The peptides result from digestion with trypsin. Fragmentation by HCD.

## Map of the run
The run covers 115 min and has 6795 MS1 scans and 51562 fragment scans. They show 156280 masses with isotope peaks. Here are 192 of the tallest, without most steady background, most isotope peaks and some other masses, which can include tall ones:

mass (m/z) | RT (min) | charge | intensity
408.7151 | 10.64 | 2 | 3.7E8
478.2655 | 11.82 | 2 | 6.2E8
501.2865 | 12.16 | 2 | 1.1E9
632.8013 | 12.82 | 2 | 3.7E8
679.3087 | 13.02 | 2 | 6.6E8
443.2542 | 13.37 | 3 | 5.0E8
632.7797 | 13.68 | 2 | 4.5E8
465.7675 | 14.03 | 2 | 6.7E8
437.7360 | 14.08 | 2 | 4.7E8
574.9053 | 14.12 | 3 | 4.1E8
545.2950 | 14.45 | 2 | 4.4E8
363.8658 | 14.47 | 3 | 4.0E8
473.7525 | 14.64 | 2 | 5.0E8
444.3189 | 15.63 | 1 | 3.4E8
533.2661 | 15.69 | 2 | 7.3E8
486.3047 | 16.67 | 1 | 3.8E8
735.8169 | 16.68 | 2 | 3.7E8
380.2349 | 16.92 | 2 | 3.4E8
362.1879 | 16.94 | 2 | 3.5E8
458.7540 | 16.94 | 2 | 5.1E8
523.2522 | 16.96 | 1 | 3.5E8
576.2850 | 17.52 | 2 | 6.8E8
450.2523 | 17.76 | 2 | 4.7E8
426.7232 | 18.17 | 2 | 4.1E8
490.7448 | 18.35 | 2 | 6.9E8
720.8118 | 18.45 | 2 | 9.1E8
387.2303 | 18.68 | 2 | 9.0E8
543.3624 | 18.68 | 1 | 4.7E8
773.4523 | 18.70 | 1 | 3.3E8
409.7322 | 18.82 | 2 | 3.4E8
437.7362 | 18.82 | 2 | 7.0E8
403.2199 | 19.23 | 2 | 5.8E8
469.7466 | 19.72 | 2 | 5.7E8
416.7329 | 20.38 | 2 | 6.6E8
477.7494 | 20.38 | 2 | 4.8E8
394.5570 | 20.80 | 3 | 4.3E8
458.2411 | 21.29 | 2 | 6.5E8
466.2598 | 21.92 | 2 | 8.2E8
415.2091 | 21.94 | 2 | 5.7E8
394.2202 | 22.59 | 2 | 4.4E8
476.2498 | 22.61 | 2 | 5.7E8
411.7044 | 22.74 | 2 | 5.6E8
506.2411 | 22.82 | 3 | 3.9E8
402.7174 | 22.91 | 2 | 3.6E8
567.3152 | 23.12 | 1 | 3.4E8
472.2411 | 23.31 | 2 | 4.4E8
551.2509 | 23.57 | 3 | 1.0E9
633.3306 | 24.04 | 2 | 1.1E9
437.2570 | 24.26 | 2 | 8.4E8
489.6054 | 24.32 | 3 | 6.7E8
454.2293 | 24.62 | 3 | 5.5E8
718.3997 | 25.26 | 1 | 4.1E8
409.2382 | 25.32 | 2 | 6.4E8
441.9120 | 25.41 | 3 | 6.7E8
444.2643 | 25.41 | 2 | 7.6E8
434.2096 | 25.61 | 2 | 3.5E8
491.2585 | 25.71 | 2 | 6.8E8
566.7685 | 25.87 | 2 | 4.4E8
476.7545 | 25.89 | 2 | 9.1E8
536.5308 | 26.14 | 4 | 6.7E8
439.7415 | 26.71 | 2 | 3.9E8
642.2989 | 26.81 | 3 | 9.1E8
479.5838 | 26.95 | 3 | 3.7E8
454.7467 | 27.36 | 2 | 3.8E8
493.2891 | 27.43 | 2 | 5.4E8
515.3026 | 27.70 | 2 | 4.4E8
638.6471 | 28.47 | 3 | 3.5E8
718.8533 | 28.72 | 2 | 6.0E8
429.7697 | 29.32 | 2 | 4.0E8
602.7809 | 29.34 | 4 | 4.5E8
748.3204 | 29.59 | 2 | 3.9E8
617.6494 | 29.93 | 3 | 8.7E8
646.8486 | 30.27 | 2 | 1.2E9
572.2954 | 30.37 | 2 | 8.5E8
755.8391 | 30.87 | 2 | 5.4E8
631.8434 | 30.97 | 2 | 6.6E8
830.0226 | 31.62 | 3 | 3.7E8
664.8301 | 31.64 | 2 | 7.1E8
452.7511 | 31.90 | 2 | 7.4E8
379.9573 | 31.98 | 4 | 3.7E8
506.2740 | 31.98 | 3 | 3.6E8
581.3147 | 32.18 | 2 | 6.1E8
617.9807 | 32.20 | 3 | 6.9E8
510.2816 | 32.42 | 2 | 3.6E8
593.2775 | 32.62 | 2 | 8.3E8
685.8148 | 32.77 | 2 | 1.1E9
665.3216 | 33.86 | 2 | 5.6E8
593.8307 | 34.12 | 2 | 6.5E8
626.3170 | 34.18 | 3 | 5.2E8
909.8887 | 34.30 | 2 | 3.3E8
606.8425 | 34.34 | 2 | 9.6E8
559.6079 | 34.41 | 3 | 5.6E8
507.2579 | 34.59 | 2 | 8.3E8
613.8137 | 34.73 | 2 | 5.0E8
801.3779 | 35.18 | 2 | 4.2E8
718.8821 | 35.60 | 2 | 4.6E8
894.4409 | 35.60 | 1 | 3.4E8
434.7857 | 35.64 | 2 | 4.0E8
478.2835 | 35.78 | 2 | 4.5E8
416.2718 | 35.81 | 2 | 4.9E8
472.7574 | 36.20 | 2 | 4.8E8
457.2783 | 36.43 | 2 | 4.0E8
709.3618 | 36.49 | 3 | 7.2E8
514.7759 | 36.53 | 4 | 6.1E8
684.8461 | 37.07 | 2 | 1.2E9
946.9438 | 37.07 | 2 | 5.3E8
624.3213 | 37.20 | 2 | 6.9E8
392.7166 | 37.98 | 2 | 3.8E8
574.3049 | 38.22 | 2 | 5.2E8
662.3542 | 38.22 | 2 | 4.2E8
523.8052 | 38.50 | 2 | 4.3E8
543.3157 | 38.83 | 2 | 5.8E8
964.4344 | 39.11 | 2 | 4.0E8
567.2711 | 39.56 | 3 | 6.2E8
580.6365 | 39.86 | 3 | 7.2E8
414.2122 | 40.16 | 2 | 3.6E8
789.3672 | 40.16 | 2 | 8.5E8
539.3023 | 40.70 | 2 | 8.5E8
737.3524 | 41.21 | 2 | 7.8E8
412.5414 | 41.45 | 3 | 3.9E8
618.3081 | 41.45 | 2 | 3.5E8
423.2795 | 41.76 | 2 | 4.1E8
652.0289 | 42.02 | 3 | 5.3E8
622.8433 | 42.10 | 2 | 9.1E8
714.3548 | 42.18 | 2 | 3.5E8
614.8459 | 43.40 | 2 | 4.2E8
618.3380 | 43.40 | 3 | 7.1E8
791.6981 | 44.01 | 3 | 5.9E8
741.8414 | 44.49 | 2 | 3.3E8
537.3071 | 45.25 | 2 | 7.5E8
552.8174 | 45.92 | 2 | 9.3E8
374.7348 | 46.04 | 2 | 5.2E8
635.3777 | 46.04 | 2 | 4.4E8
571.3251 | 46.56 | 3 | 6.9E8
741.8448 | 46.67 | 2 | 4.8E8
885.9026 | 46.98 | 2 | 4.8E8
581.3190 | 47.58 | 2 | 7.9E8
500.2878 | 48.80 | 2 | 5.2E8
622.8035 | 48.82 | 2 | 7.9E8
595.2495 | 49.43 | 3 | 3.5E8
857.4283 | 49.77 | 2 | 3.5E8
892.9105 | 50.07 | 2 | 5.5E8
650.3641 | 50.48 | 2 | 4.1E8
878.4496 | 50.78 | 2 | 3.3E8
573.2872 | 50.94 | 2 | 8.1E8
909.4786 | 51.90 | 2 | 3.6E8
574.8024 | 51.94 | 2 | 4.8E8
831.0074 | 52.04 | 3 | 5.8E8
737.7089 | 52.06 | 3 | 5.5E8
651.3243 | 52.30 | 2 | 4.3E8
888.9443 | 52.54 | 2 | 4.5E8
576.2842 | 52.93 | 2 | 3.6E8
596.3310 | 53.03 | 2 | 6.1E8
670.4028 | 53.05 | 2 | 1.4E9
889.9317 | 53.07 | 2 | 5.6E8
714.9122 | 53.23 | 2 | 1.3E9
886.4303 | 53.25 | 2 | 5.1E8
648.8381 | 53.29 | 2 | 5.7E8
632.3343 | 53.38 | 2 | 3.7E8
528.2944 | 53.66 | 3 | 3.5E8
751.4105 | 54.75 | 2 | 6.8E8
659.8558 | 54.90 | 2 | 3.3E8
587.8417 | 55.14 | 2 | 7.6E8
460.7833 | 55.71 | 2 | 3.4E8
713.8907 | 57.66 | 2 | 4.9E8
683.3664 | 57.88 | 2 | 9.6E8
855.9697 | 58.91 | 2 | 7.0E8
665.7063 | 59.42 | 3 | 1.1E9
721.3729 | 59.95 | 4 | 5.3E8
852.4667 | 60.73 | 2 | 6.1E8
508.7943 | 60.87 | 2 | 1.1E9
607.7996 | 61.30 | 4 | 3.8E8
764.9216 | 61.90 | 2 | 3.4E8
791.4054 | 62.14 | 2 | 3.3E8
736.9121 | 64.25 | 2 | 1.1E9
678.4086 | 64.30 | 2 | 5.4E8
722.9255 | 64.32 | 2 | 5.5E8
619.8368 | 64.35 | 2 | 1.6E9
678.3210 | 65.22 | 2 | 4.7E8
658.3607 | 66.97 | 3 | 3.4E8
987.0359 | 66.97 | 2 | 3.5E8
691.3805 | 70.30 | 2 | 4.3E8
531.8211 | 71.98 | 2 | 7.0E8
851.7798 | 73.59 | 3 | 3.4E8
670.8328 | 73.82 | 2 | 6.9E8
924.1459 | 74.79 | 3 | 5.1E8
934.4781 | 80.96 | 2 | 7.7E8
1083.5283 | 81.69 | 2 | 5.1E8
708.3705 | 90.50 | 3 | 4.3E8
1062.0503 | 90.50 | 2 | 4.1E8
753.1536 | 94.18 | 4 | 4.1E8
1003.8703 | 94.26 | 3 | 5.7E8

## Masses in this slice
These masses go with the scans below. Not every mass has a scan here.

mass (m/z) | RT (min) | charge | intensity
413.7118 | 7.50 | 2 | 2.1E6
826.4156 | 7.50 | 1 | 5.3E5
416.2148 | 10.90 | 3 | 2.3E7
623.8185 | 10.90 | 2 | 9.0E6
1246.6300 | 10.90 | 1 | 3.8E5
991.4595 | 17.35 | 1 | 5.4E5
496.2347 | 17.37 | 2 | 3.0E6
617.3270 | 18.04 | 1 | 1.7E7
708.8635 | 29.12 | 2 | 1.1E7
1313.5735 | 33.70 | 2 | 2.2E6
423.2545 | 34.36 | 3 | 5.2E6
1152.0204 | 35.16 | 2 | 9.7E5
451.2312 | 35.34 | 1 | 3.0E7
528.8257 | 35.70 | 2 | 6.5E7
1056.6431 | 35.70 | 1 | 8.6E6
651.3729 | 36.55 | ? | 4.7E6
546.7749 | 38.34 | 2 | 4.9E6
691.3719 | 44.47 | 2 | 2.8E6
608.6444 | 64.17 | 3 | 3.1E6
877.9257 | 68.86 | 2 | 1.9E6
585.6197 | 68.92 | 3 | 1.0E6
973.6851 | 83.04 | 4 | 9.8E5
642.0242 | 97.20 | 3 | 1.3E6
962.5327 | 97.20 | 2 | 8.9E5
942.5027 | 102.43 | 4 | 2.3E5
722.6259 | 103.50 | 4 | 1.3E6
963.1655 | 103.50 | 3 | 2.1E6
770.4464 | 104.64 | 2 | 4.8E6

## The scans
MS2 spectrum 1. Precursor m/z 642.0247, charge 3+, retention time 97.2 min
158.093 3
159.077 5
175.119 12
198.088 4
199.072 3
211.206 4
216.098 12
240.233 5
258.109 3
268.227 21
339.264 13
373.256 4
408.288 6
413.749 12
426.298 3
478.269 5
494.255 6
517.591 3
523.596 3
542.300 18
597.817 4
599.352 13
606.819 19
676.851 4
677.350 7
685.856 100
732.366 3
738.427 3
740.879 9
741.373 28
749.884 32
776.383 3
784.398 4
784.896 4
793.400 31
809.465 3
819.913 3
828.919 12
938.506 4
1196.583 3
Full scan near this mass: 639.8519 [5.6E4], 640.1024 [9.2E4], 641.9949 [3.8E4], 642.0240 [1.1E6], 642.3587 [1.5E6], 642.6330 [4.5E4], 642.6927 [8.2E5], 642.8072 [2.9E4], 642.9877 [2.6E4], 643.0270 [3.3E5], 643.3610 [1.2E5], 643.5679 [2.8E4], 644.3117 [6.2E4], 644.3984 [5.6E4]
Peptide matches:
#1 [+210.1984]-GASQSAEQEARPEVVR, 0.90
Fragment ions: 175.119 (y1); 373.256 (y3); 599.352 (y5); 413.749 (y7++); 478.269 (y8++); 542.300 (y9++); 606.819 (y10++); 685.856 (y12++); 749.884 (y13++); 793.400 (y14++); 828.919 (y15++); 268.227 (b1); 339.264 (b2); 426.298 (b3); 158.093 (y1-NH3); 738.427 (y6-NH3); 809.465 (y7-NH3); 938.506 (y8-NH3); 597.817 (y10-H2O++); 676.851 (y12-H2O++); 740.879 (y13-H2O++); 741.373 (y13-NH3++); 784.398 (y14-H2O++); 819.913 (y15-H2O++); 408.288 (b3-H2O); 240.233 (a1); 159.077 (int. AS); 198.088 (int. SQ-H2O); 216.098 (int. SQ); 258.109 (int. EQ); 784.896 (y14-H2O++ iso1)

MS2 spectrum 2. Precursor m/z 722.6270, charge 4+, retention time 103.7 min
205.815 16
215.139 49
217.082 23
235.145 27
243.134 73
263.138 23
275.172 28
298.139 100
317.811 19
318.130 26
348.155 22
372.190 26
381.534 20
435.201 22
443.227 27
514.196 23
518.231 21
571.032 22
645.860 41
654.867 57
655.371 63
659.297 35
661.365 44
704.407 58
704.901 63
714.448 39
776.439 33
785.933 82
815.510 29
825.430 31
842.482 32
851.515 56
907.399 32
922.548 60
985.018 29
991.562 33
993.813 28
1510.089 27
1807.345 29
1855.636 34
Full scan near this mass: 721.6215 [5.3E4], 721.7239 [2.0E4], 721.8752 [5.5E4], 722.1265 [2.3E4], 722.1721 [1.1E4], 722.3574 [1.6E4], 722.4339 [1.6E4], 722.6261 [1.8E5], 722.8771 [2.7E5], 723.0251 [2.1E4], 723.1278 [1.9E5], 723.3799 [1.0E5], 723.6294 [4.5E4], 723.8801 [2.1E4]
Peptide matches:
#1 ELFAESETPAEIYVESAVAHALAALQK, 0.90
Fragment ions: 275.172 (y2); 714.448 (y7); 851.515 (y8); 922.548 (y9); 654.867 (y13++); 704.407 (y14++); 785.933 (y15++); 842.482 (y16++); 243.134 (b2); 907.399 (b8); 645.860 (y13-H2O++); 372.190 (b3-H2O); 443.227 (b4-H2O); 659.297 (b6-H2O); 215.139 (a2); 217.082 (int. ES); 235.145 (int. YV-CO); 263.138 (int. YV); 298.139 (int. PAE); 318.130 (int. SET); 348.155 (int. FAE); 655.371 (y13++ iso1)

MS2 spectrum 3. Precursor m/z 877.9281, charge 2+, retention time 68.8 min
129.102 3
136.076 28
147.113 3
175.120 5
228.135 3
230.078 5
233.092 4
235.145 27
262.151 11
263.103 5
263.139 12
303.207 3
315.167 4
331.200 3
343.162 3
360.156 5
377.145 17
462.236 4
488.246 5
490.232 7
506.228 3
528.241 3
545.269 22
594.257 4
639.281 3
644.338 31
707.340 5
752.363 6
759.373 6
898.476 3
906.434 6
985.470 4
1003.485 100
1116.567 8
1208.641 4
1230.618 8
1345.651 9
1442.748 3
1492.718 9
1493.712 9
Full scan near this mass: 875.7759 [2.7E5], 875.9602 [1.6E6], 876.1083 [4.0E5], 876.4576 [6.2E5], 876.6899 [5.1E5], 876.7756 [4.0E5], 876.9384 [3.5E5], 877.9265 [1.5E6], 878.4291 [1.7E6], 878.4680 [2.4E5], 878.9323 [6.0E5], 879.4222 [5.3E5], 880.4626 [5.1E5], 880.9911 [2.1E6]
Peptide matches:
#1 YVFDNLPFDVGPESR, 0.99
Fragment ions: 175.120 (y1); 262.151 (y2); 488.246 (y4); 545.269 (y5); 644.338 (y6); 759.373 (y7); 906.434 (y8); 1003.485 (y9); 1116.567 (y10); 1230.618 (y11); 1345.651 (y12); 1492.718 (y13); 263.139 (b2); 639.281 (b5); 752.363 (b6); 1493.712 (b13); 528.241 (y5-NH3); 985.470 (y9-H2O); 235.145 (a2); 228.135 (int. NL); 230.078 (int. DN); 263.103 (int. FD); 343.162 (int. DNL); 360.156 (int. PFD); 377.145 (int. FDN); 490.232 (int. FDNL); 136.076 (imm Y)

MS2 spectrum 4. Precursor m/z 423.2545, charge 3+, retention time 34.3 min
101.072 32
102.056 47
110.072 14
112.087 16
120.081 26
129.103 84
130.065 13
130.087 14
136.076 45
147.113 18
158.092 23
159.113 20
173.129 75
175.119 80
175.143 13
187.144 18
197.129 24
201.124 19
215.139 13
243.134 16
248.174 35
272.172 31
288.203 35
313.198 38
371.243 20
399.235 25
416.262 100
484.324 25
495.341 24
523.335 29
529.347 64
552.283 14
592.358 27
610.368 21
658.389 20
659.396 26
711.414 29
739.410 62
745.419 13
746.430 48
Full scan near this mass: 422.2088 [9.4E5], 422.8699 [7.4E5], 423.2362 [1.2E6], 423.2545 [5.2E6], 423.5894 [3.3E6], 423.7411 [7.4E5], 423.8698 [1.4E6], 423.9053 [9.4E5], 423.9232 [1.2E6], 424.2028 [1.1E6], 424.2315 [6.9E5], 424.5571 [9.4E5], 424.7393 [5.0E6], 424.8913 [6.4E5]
Peptide matches:
#1 GVRPLSEIQLR, 0.99
Fragment ions: 175.119 (y1); 288.203 (y2); 416.262 (y3); 529.347 (y4); 658.389 (y5); 745.419 (y6); 313.198 (b3); 523.335 (b5); 610.368 (b6); 739.410 (b7); 158.092 (y1-NH3); 399.235 (y3-NH3); 592.358 (b6-H2O); 129.103 (a2); 495.341 (a5); 711.414 (a7); 173.129 (int. LS-CO); 201.124 (int. LS); 215.139 (int. EI-CO); 243.134 (int. EI); 101.072 (imm Q); 102.056 (imm E); 112.087 (imm R-NH3)

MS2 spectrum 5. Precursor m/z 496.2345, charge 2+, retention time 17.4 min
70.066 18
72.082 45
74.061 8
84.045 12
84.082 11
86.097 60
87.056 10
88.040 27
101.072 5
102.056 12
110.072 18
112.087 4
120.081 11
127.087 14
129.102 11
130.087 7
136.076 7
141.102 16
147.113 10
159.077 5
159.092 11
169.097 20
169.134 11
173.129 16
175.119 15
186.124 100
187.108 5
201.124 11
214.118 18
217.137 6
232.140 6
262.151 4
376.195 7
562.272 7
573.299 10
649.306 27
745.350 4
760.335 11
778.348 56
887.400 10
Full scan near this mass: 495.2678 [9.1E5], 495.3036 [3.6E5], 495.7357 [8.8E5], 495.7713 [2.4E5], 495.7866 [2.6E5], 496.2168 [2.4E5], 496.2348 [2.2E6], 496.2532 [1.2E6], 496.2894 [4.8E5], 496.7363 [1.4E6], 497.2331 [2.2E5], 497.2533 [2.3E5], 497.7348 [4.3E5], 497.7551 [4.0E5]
Peptide matches:
#1 NVESWNSR, 0.99
Fragment ions: 175.119 (y1); 262.151 (y2); 376.195 (y3); 562.272 (y4); 649.306 (y5); 778.348 (y6); 214.118 (b2); 760.335 (y6-H2O); 87.056 (a1); 186.124 (a2); 72.082 (imm V); 84.045 (imm E-H2O); 102.056 (imm E); 112.087 (imm R-NH3); 159.092 (imm W)

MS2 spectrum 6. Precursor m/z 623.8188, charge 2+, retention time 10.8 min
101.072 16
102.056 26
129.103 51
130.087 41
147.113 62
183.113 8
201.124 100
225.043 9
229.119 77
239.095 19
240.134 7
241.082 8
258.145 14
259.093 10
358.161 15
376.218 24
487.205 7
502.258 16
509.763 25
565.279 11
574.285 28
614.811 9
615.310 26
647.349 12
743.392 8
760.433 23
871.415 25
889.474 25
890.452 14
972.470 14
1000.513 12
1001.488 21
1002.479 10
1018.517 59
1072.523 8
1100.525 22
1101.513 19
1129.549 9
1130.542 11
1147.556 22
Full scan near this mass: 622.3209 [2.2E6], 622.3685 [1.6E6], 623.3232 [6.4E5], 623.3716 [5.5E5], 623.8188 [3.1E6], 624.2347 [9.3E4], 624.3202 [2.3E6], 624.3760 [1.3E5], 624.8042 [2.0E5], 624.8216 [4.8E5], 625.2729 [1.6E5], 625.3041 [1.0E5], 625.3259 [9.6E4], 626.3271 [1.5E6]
Peptide matches:
#1 VEEELRDTQK, 0.99
Fragment ions: 147.113 (y1); 376.218 (y3); 647.349 (y5); 760.433 (y6); 889.474 (y7); 1018.517 (y8); 509.763 (y8++); 1147.556 (y9); 574.285 (y9++); 229.119 (b2); 358.161 (b3); 487.205 (b4); 871.415 (b7); 972.470 (b8); 1100.525 (b9); 129.103 (y1-H2O); 130.087 (y1-NH3); 258.145 (y2-NH3); 1000.513 (y8-H2O); 1001.488 (y8-NH3); 1129.549 (y9-H2O); 1130.542 (y9-NH3); 565.279 (y9-H2O++); 201.124 (a2); 1072.523 (a9); 614.811 (prec-H2O++); 615.310 (prec-NH3++); 241.082 (int. EE-H2O); 259.093 (int. EE); 101.072 (imm Q); 102.056 (imm E)

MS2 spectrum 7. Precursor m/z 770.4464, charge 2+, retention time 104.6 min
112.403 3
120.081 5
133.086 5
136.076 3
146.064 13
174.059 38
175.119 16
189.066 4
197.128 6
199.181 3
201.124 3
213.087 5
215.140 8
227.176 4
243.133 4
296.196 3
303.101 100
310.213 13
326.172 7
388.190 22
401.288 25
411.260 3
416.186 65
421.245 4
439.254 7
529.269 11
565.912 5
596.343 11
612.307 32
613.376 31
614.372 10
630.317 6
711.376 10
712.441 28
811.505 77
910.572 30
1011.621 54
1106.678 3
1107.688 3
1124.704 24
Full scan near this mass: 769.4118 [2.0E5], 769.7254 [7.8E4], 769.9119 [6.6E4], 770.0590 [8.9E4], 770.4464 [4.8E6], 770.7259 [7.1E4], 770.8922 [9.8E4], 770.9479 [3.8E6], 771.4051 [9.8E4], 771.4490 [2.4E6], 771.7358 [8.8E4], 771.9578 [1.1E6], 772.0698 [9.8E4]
Peptide matches:
#1 [+42.0106]-MEILTVVVPDLIR, 0.99
Fragment ions: 175.119 (y1); 401.288 (y3); 712.441 (y6); 811.505 (y7); 910.572 (y8); 1011.621 (y9); 1124.704 (y10); 174.059 (b1); 303.101 (b2); 416.186 (b3); 529.269 (b4); 630.317 (b5); 596.343 (y5-NH3); 1107.688 (y10-NH3); 612.307 (b5-H2O); 711.376 (b6-H2O); 146.064 (a1); 388.190 (a3); 197.128 (int. VP); 199.181 (int. IL-CO); 201.124 (int. TV); 213.087 (int. PD); 215.140 (int. LT); 227.176 (int. IL); 243.133 (int. EI); 296.196 (int. VVP); 326.172 (int. PDL); 439.254 (int. PDLI)

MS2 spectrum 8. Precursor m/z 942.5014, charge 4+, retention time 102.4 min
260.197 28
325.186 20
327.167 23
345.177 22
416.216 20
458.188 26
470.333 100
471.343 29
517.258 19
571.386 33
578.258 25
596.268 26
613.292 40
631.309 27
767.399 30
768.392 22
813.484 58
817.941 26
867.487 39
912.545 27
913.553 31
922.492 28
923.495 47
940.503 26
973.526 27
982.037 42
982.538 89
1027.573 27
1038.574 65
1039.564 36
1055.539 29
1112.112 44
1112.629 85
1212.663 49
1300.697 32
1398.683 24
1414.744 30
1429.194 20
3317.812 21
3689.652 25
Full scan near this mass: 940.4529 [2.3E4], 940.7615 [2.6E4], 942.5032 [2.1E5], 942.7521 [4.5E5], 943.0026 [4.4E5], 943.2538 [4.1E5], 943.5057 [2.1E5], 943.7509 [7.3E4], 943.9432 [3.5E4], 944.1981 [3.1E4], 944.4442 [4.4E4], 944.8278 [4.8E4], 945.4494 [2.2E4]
Peptide matches:
#1 SGVTATNPLVDINDFFITQVATHLNADVNQTPILK, 0.99
Fragment ions: 260.197 (y2); 470.333 (y4); 571.386 (y5); 813.484 (y7); 912.545 (y8); 1027.573 (y9); 1212.663 (y11); 817.941 (y15++); 867.487 (y16++); 982.037 (y18++); 1038.574 (y19++); 1112.112 (y20++); 345.177 (b4); 416.216 (b5); 517.258 (b6); 631.309 (b7); 940.503 (b10); 1055.539 (b11); 973.526 (y18-NH3++); 327.167 (b4-H2O); 613.292 (b7-H2O); 922.492 (b10-H2O); 923.495 (b10-NH3); 325.186 (int. NPL); 458.188 (int. DIND); 913.553 (y8 iso1); 982.538 (y18++ iso1)

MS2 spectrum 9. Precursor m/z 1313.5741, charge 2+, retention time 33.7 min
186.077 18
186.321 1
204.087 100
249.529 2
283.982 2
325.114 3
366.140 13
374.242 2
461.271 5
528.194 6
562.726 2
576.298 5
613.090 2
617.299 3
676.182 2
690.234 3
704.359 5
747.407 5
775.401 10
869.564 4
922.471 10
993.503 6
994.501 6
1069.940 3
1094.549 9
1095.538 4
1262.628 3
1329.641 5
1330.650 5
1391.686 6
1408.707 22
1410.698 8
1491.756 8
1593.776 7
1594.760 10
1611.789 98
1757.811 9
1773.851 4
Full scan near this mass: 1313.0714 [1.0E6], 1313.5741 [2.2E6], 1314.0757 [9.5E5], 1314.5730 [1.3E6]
Peptide matches:
#1 SN[+1216.4229]LTAFAQDSNIK with an M+1 precursor, 0.90
Fragment ions: 374.242 (y3); 461.271 (y4); 576.298 (y5); 704.359 (y6); 775.401 (y7); 922.471 (y8); 993.503 (y9); 1094.549 (y10); 617.299 (b6-NH3); 186.077 (HexNAc-H2O oxonium); 204.087 (HexNAc oxonium); 366.140 (HexHexNAc oxonium); 528.194 (Hex2HexNAc oxonium); 1408.707 (Y0); 1611.789 (Y1); 994.501 (y9 iso1)

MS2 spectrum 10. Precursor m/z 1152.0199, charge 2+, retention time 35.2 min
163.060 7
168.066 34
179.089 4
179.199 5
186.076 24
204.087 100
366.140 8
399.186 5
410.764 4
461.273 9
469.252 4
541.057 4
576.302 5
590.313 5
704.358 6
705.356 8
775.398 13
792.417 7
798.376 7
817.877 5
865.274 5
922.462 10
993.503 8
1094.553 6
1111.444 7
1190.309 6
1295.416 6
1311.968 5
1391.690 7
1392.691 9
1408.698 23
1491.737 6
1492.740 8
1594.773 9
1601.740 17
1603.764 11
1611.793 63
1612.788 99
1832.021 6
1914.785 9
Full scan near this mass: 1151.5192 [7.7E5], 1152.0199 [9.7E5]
Peptide matches:
#1 SN[+892.3172]LTAFAQDSNIK with an M+2 precursor, 0.90
Fragment ions: 461.273 (y4); 576.302 (y5); 704.358 (y6); 775.398 (y7); 922.462 (y8); 993.503 (y9); 1094.553 (y10); 705.356 (b7); 399.186 (b4-NH3); 168.066 (HexNAc-2H2O oxonium); 186.076 (HexNAc-H2O oxonium); 204.087 (HexNAc oxonium); 366.140 (HexHexNAc oxonium); 1408.698 (Y0); 1611.793 (Y1); 1612.788 (Y1 iso1)

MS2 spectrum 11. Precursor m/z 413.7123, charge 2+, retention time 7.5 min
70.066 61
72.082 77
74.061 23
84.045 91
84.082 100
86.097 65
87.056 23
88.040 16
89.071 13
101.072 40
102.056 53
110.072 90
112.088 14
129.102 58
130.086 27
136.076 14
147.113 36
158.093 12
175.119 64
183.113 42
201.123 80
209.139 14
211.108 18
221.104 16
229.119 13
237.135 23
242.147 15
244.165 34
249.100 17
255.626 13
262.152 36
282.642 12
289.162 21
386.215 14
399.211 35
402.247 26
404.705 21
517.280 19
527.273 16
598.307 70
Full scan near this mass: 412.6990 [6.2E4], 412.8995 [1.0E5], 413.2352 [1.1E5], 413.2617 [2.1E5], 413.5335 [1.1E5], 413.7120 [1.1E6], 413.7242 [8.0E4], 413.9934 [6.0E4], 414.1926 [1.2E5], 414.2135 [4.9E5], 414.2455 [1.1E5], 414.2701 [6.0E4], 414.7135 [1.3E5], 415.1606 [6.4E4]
Peptide matches:
#1 EVAQHSR, 0.98
Fragment ions: 175.119 (y1); 262.152 (y2); 399.211 (y3); 527.273 (y4); 598.307 (y5); 229.119 (b2); 158.093 (y1-NH3); 255.626 (y4-NH3++); 211.108 (b2-H2O); 102.056 (a1); 201.123 (a2); 404.705 (prec-H2O++); 72.082 (imm V); 84.045 (imm E-H2O); 101.072 (imm Q); 110.072 (imm H); 112.088 (imm R-NH3)

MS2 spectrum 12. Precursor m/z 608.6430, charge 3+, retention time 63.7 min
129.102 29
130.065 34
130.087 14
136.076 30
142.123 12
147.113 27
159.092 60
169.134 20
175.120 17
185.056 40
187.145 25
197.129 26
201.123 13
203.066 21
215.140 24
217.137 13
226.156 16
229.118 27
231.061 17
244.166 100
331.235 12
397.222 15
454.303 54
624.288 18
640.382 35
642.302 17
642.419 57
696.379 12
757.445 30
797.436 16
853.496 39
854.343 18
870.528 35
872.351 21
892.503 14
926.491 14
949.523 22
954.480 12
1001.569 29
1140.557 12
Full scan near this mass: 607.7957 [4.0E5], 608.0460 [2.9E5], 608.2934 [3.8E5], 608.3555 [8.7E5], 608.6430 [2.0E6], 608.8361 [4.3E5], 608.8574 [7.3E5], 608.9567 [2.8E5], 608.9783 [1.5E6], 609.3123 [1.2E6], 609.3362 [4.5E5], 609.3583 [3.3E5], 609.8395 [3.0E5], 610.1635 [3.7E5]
Peptide matches:
#1 DDPDRWSVGGVWPLPK, 0.90
Fragment ions: 147.113 (y1); 244.166 (y2); 454.303 (y4); 640.382 (y5); 853.496 (y8); 797.436 (y14++); 231.061 (b2); 872.351 (b7); 129.102 (y1-H2O); 130.087 (y1-NH3); 226.156 (y2-H2O); 854.343 (b7-H2O); 203.066 (a2); 397.222 (int. WPL); 642.302 (int. PDRWS); 159.092 (imm W)
Apparently also in the isolation window: LTMLDPLTLAK (2+, m/z 608.36): 215.140 (b2); 331.235 (y3); 642.419 (y6); 757.445 (y7); 870.528 (y8); 1001.569 (y9)

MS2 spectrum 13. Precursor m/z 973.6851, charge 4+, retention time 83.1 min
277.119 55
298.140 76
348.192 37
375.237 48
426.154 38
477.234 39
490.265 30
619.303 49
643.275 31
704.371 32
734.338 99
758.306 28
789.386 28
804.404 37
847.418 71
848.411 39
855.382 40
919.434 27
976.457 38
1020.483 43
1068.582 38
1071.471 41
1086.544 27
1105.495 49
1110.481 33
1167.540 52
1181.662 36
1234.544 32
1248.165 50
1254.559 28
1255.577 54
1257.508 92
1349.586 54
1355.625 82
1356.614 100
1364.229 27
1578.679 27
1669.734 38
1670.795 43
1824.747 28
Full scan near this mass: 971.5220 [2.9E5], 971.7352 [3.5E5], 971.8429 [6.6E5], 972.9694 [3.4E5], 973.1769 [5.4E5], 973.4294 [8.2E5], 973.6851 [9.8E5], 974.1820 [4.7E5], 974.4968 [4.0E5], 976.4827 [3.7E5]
Peptide matches:
#1 SHTAEDTLTDEGVVDVPEAVMDDIDEEELDEDISR with an M+3 precursor, 0.90
Fragment ions: 375.237 (y3); 490.265 (y4); 619.303 (y5); 734.338 (y6); 847.418 (y7); 976.457 (y8); 1105.495 (y9); 1234.544 (y10); 1349.586 (y11); 1110.481 (y19++); 855.382 (b8); 1071.471 (b10); 1257.508 (b12); 1356.614 (b13); 1669.734 (b16); 298.140 (int. PEA); 643.275 (int. PEAVMD)

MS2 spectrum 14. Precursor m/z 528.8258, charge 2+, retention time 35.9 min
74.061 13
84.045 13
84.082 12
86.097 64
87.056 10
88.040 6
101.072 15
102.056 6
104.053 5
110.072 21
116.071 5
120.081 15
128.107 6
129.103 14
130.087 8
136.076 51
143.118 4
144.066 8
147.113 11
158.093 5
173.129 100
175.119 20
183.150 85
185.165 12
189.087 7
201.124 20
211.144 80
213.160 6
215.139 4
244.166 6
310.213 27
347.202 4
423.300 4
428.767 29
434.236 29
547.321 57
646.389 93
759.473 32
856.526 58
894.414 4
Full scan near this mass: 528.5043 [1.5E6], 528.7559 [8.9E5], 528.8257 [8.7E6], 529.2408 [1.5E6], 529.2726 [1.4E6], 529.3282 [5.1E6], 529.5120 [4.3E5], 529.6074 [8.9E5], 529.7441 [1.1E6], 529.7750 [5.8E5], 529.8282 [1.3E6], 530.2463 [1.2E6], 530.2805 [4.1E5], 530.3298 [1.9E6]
Peptide matches:
#1 TVPLVLSTAR, 0.99
Fragment ions: 175.119 (y1); 347.202 (y3); 434.236 (y4); 547.321 (y5); 646.389 (y6); 759.473 (y7); 856.526 (y8); 428.767 (y8++); 201.124 (b2); 158.093 (y1-NH3); 74.061 (a1); 173.129 (a2); 183.150 (int. PL-CO); 185.165 (int. LV-CO); 189.087 (int. ST); 211.144 (int. PL); 213.160 (int. LV); 310.213 (int. VPL); 423.300 (int. PLVL); 86.097 (imm L/I)

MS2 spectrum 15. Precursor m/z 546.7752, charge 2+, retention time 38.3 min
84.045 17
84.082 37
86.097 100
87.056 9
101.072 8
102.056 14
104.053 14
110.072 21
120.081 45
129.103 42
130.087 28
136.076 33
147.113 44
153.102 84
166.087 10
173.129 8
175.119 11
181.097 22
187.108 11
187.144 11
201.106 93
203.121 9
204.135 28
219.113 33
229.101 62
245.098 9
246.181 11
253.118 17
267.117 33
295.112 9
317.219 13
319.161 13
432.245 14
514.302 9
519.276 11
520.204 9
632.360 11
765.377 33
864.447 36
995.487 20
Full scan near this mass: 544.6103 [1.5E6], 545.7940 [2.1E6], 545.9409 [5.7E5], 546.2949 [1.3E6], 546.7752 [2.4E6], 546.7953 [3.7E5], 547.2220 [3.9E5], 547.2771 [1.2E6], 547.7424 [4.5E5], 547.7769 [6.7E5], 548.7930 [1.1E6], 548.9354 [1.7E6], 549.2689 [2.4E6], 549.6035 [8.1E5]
Peptide matches:
#1 PMVGFEDAVK, 0.99
Fragment ions: 147.113 (y1); 246.181 (y2); 317.219 (y3); 432.245 (y4); 765.377 (y7); 864.447 (y8); 995.487 (y9); 229.101 (b2); 129.103 (y1-H2O); 130.087 (y1-NH3); 201.106 (a2); 84.045 (imm E-H2O); 84.082 (imm K-NH3); 102.056 (imm E); 104.053 (imm M); 120.081 (imm F)

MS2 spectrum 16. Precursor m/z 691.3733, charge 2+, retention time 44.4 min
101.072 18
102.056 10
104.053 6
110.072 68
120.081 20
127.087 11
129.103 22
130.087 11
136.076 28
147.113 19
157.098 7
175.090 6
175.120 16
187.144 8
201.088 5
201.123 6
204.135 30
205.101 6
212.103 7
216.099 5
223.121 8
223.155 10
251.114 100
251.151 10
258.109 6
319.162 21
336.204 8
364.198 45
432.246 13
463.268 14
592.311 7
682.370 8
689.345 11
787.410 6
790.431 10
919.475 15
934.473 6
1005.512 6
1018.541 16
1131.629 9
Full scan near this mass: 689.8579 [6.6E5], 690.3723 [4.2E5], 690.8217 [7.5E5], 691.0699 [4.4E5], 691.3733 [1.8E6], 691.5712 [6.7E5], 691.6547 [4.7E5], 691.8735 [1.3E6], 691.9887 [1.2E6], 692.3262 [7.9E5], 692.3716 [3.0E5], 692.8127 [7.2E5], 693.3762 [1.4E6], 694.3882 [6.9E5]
Peptide matches:
#1 [+42.0106]-AHLVEGTSIIDGK, 0.99
Fragment ions: 147.113 (y1); 204.135 (y2); 319.162 (y3); 432.246 (y4); 790.431 (y8); 919.475 (y9); 1018.541 (y10); 1131.629 (y11); 251.114 (b2); 364.198 (b3); 463.268 (b4); 592.311 (b5); 129.103 (y1-H2O); 130.087 (y1-NH3); 223.121 (a2); 336.204 (a3); 682.370 (prec-H2O++); 201.123 (int. SI); 223.155 (int. HL-CO); 251.151 (int. HL); 102.056 (imm E); 110.072 (imm H)

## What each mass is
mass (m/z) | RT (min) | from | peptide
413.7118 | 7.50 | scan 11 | EVAQHSR
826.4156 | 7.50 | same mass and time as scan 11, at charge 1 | EVAQHSR
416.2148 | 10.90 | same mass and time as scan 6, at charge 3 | VEEELRDTQK
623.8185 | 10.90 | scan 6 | VEEELRDTQK
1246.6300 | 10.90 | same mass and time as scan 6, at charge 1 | VEEELRDTQK
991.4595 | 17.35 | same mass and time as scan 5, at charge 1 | NVESWNSR
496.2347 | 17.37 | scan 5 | NVESWNSR
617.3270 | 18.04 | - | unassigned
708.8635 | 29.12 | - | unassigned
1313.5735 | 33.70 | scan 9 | SN[+1216.4229]LTAFAQDSNIK with an M+1 precursor
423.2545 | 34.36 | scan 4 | GVRPLSEIQLR
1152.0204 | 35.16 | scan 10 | SN[+892.3172]LTAFAQDSNIK with an M+2 precursor
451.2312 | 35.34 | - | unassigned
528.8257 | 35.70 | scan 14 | TVPLVLSTAR
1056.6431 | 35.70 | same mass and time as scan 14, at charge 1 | TVPLVLSTAR
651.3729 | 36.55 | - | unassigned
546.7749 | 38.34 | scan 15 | PMVGFEDAVK
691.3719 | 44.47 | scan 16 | [+42.0106]-AHLVEGTSIIDGK
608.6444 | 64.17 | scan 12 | DDPDRWSVGGVWPLPK
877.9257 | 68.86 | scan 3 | YVFDNLPFDVGPESR
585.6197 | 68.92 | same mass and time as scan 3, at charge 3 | YVFDNLPFDVGPESR
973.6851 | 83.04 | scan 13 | SHTAEDTLTDEGVVDVPEAVMDDIDEEELDEDISR with an M+3 precursor
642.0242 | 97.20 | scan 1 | [+210.1984]-GASQSAEQEARPEVVR
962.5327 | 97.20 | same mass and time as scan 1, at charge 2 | [+210.1984]-GASQSAEQEARPEVVR
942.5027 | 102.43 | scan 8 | SGVTATNPLVDINDFFITQVATHLNADVNQTPILK
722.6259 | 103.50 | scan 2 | ELFAESETPAEIYVESAVAHALAALQK
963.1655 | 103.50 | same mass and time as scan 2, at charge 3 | ELFAESETPAEIYVESAVAHALAALQK
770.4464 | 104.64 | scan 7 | [+42.0106]-MEILTVVVPDLIR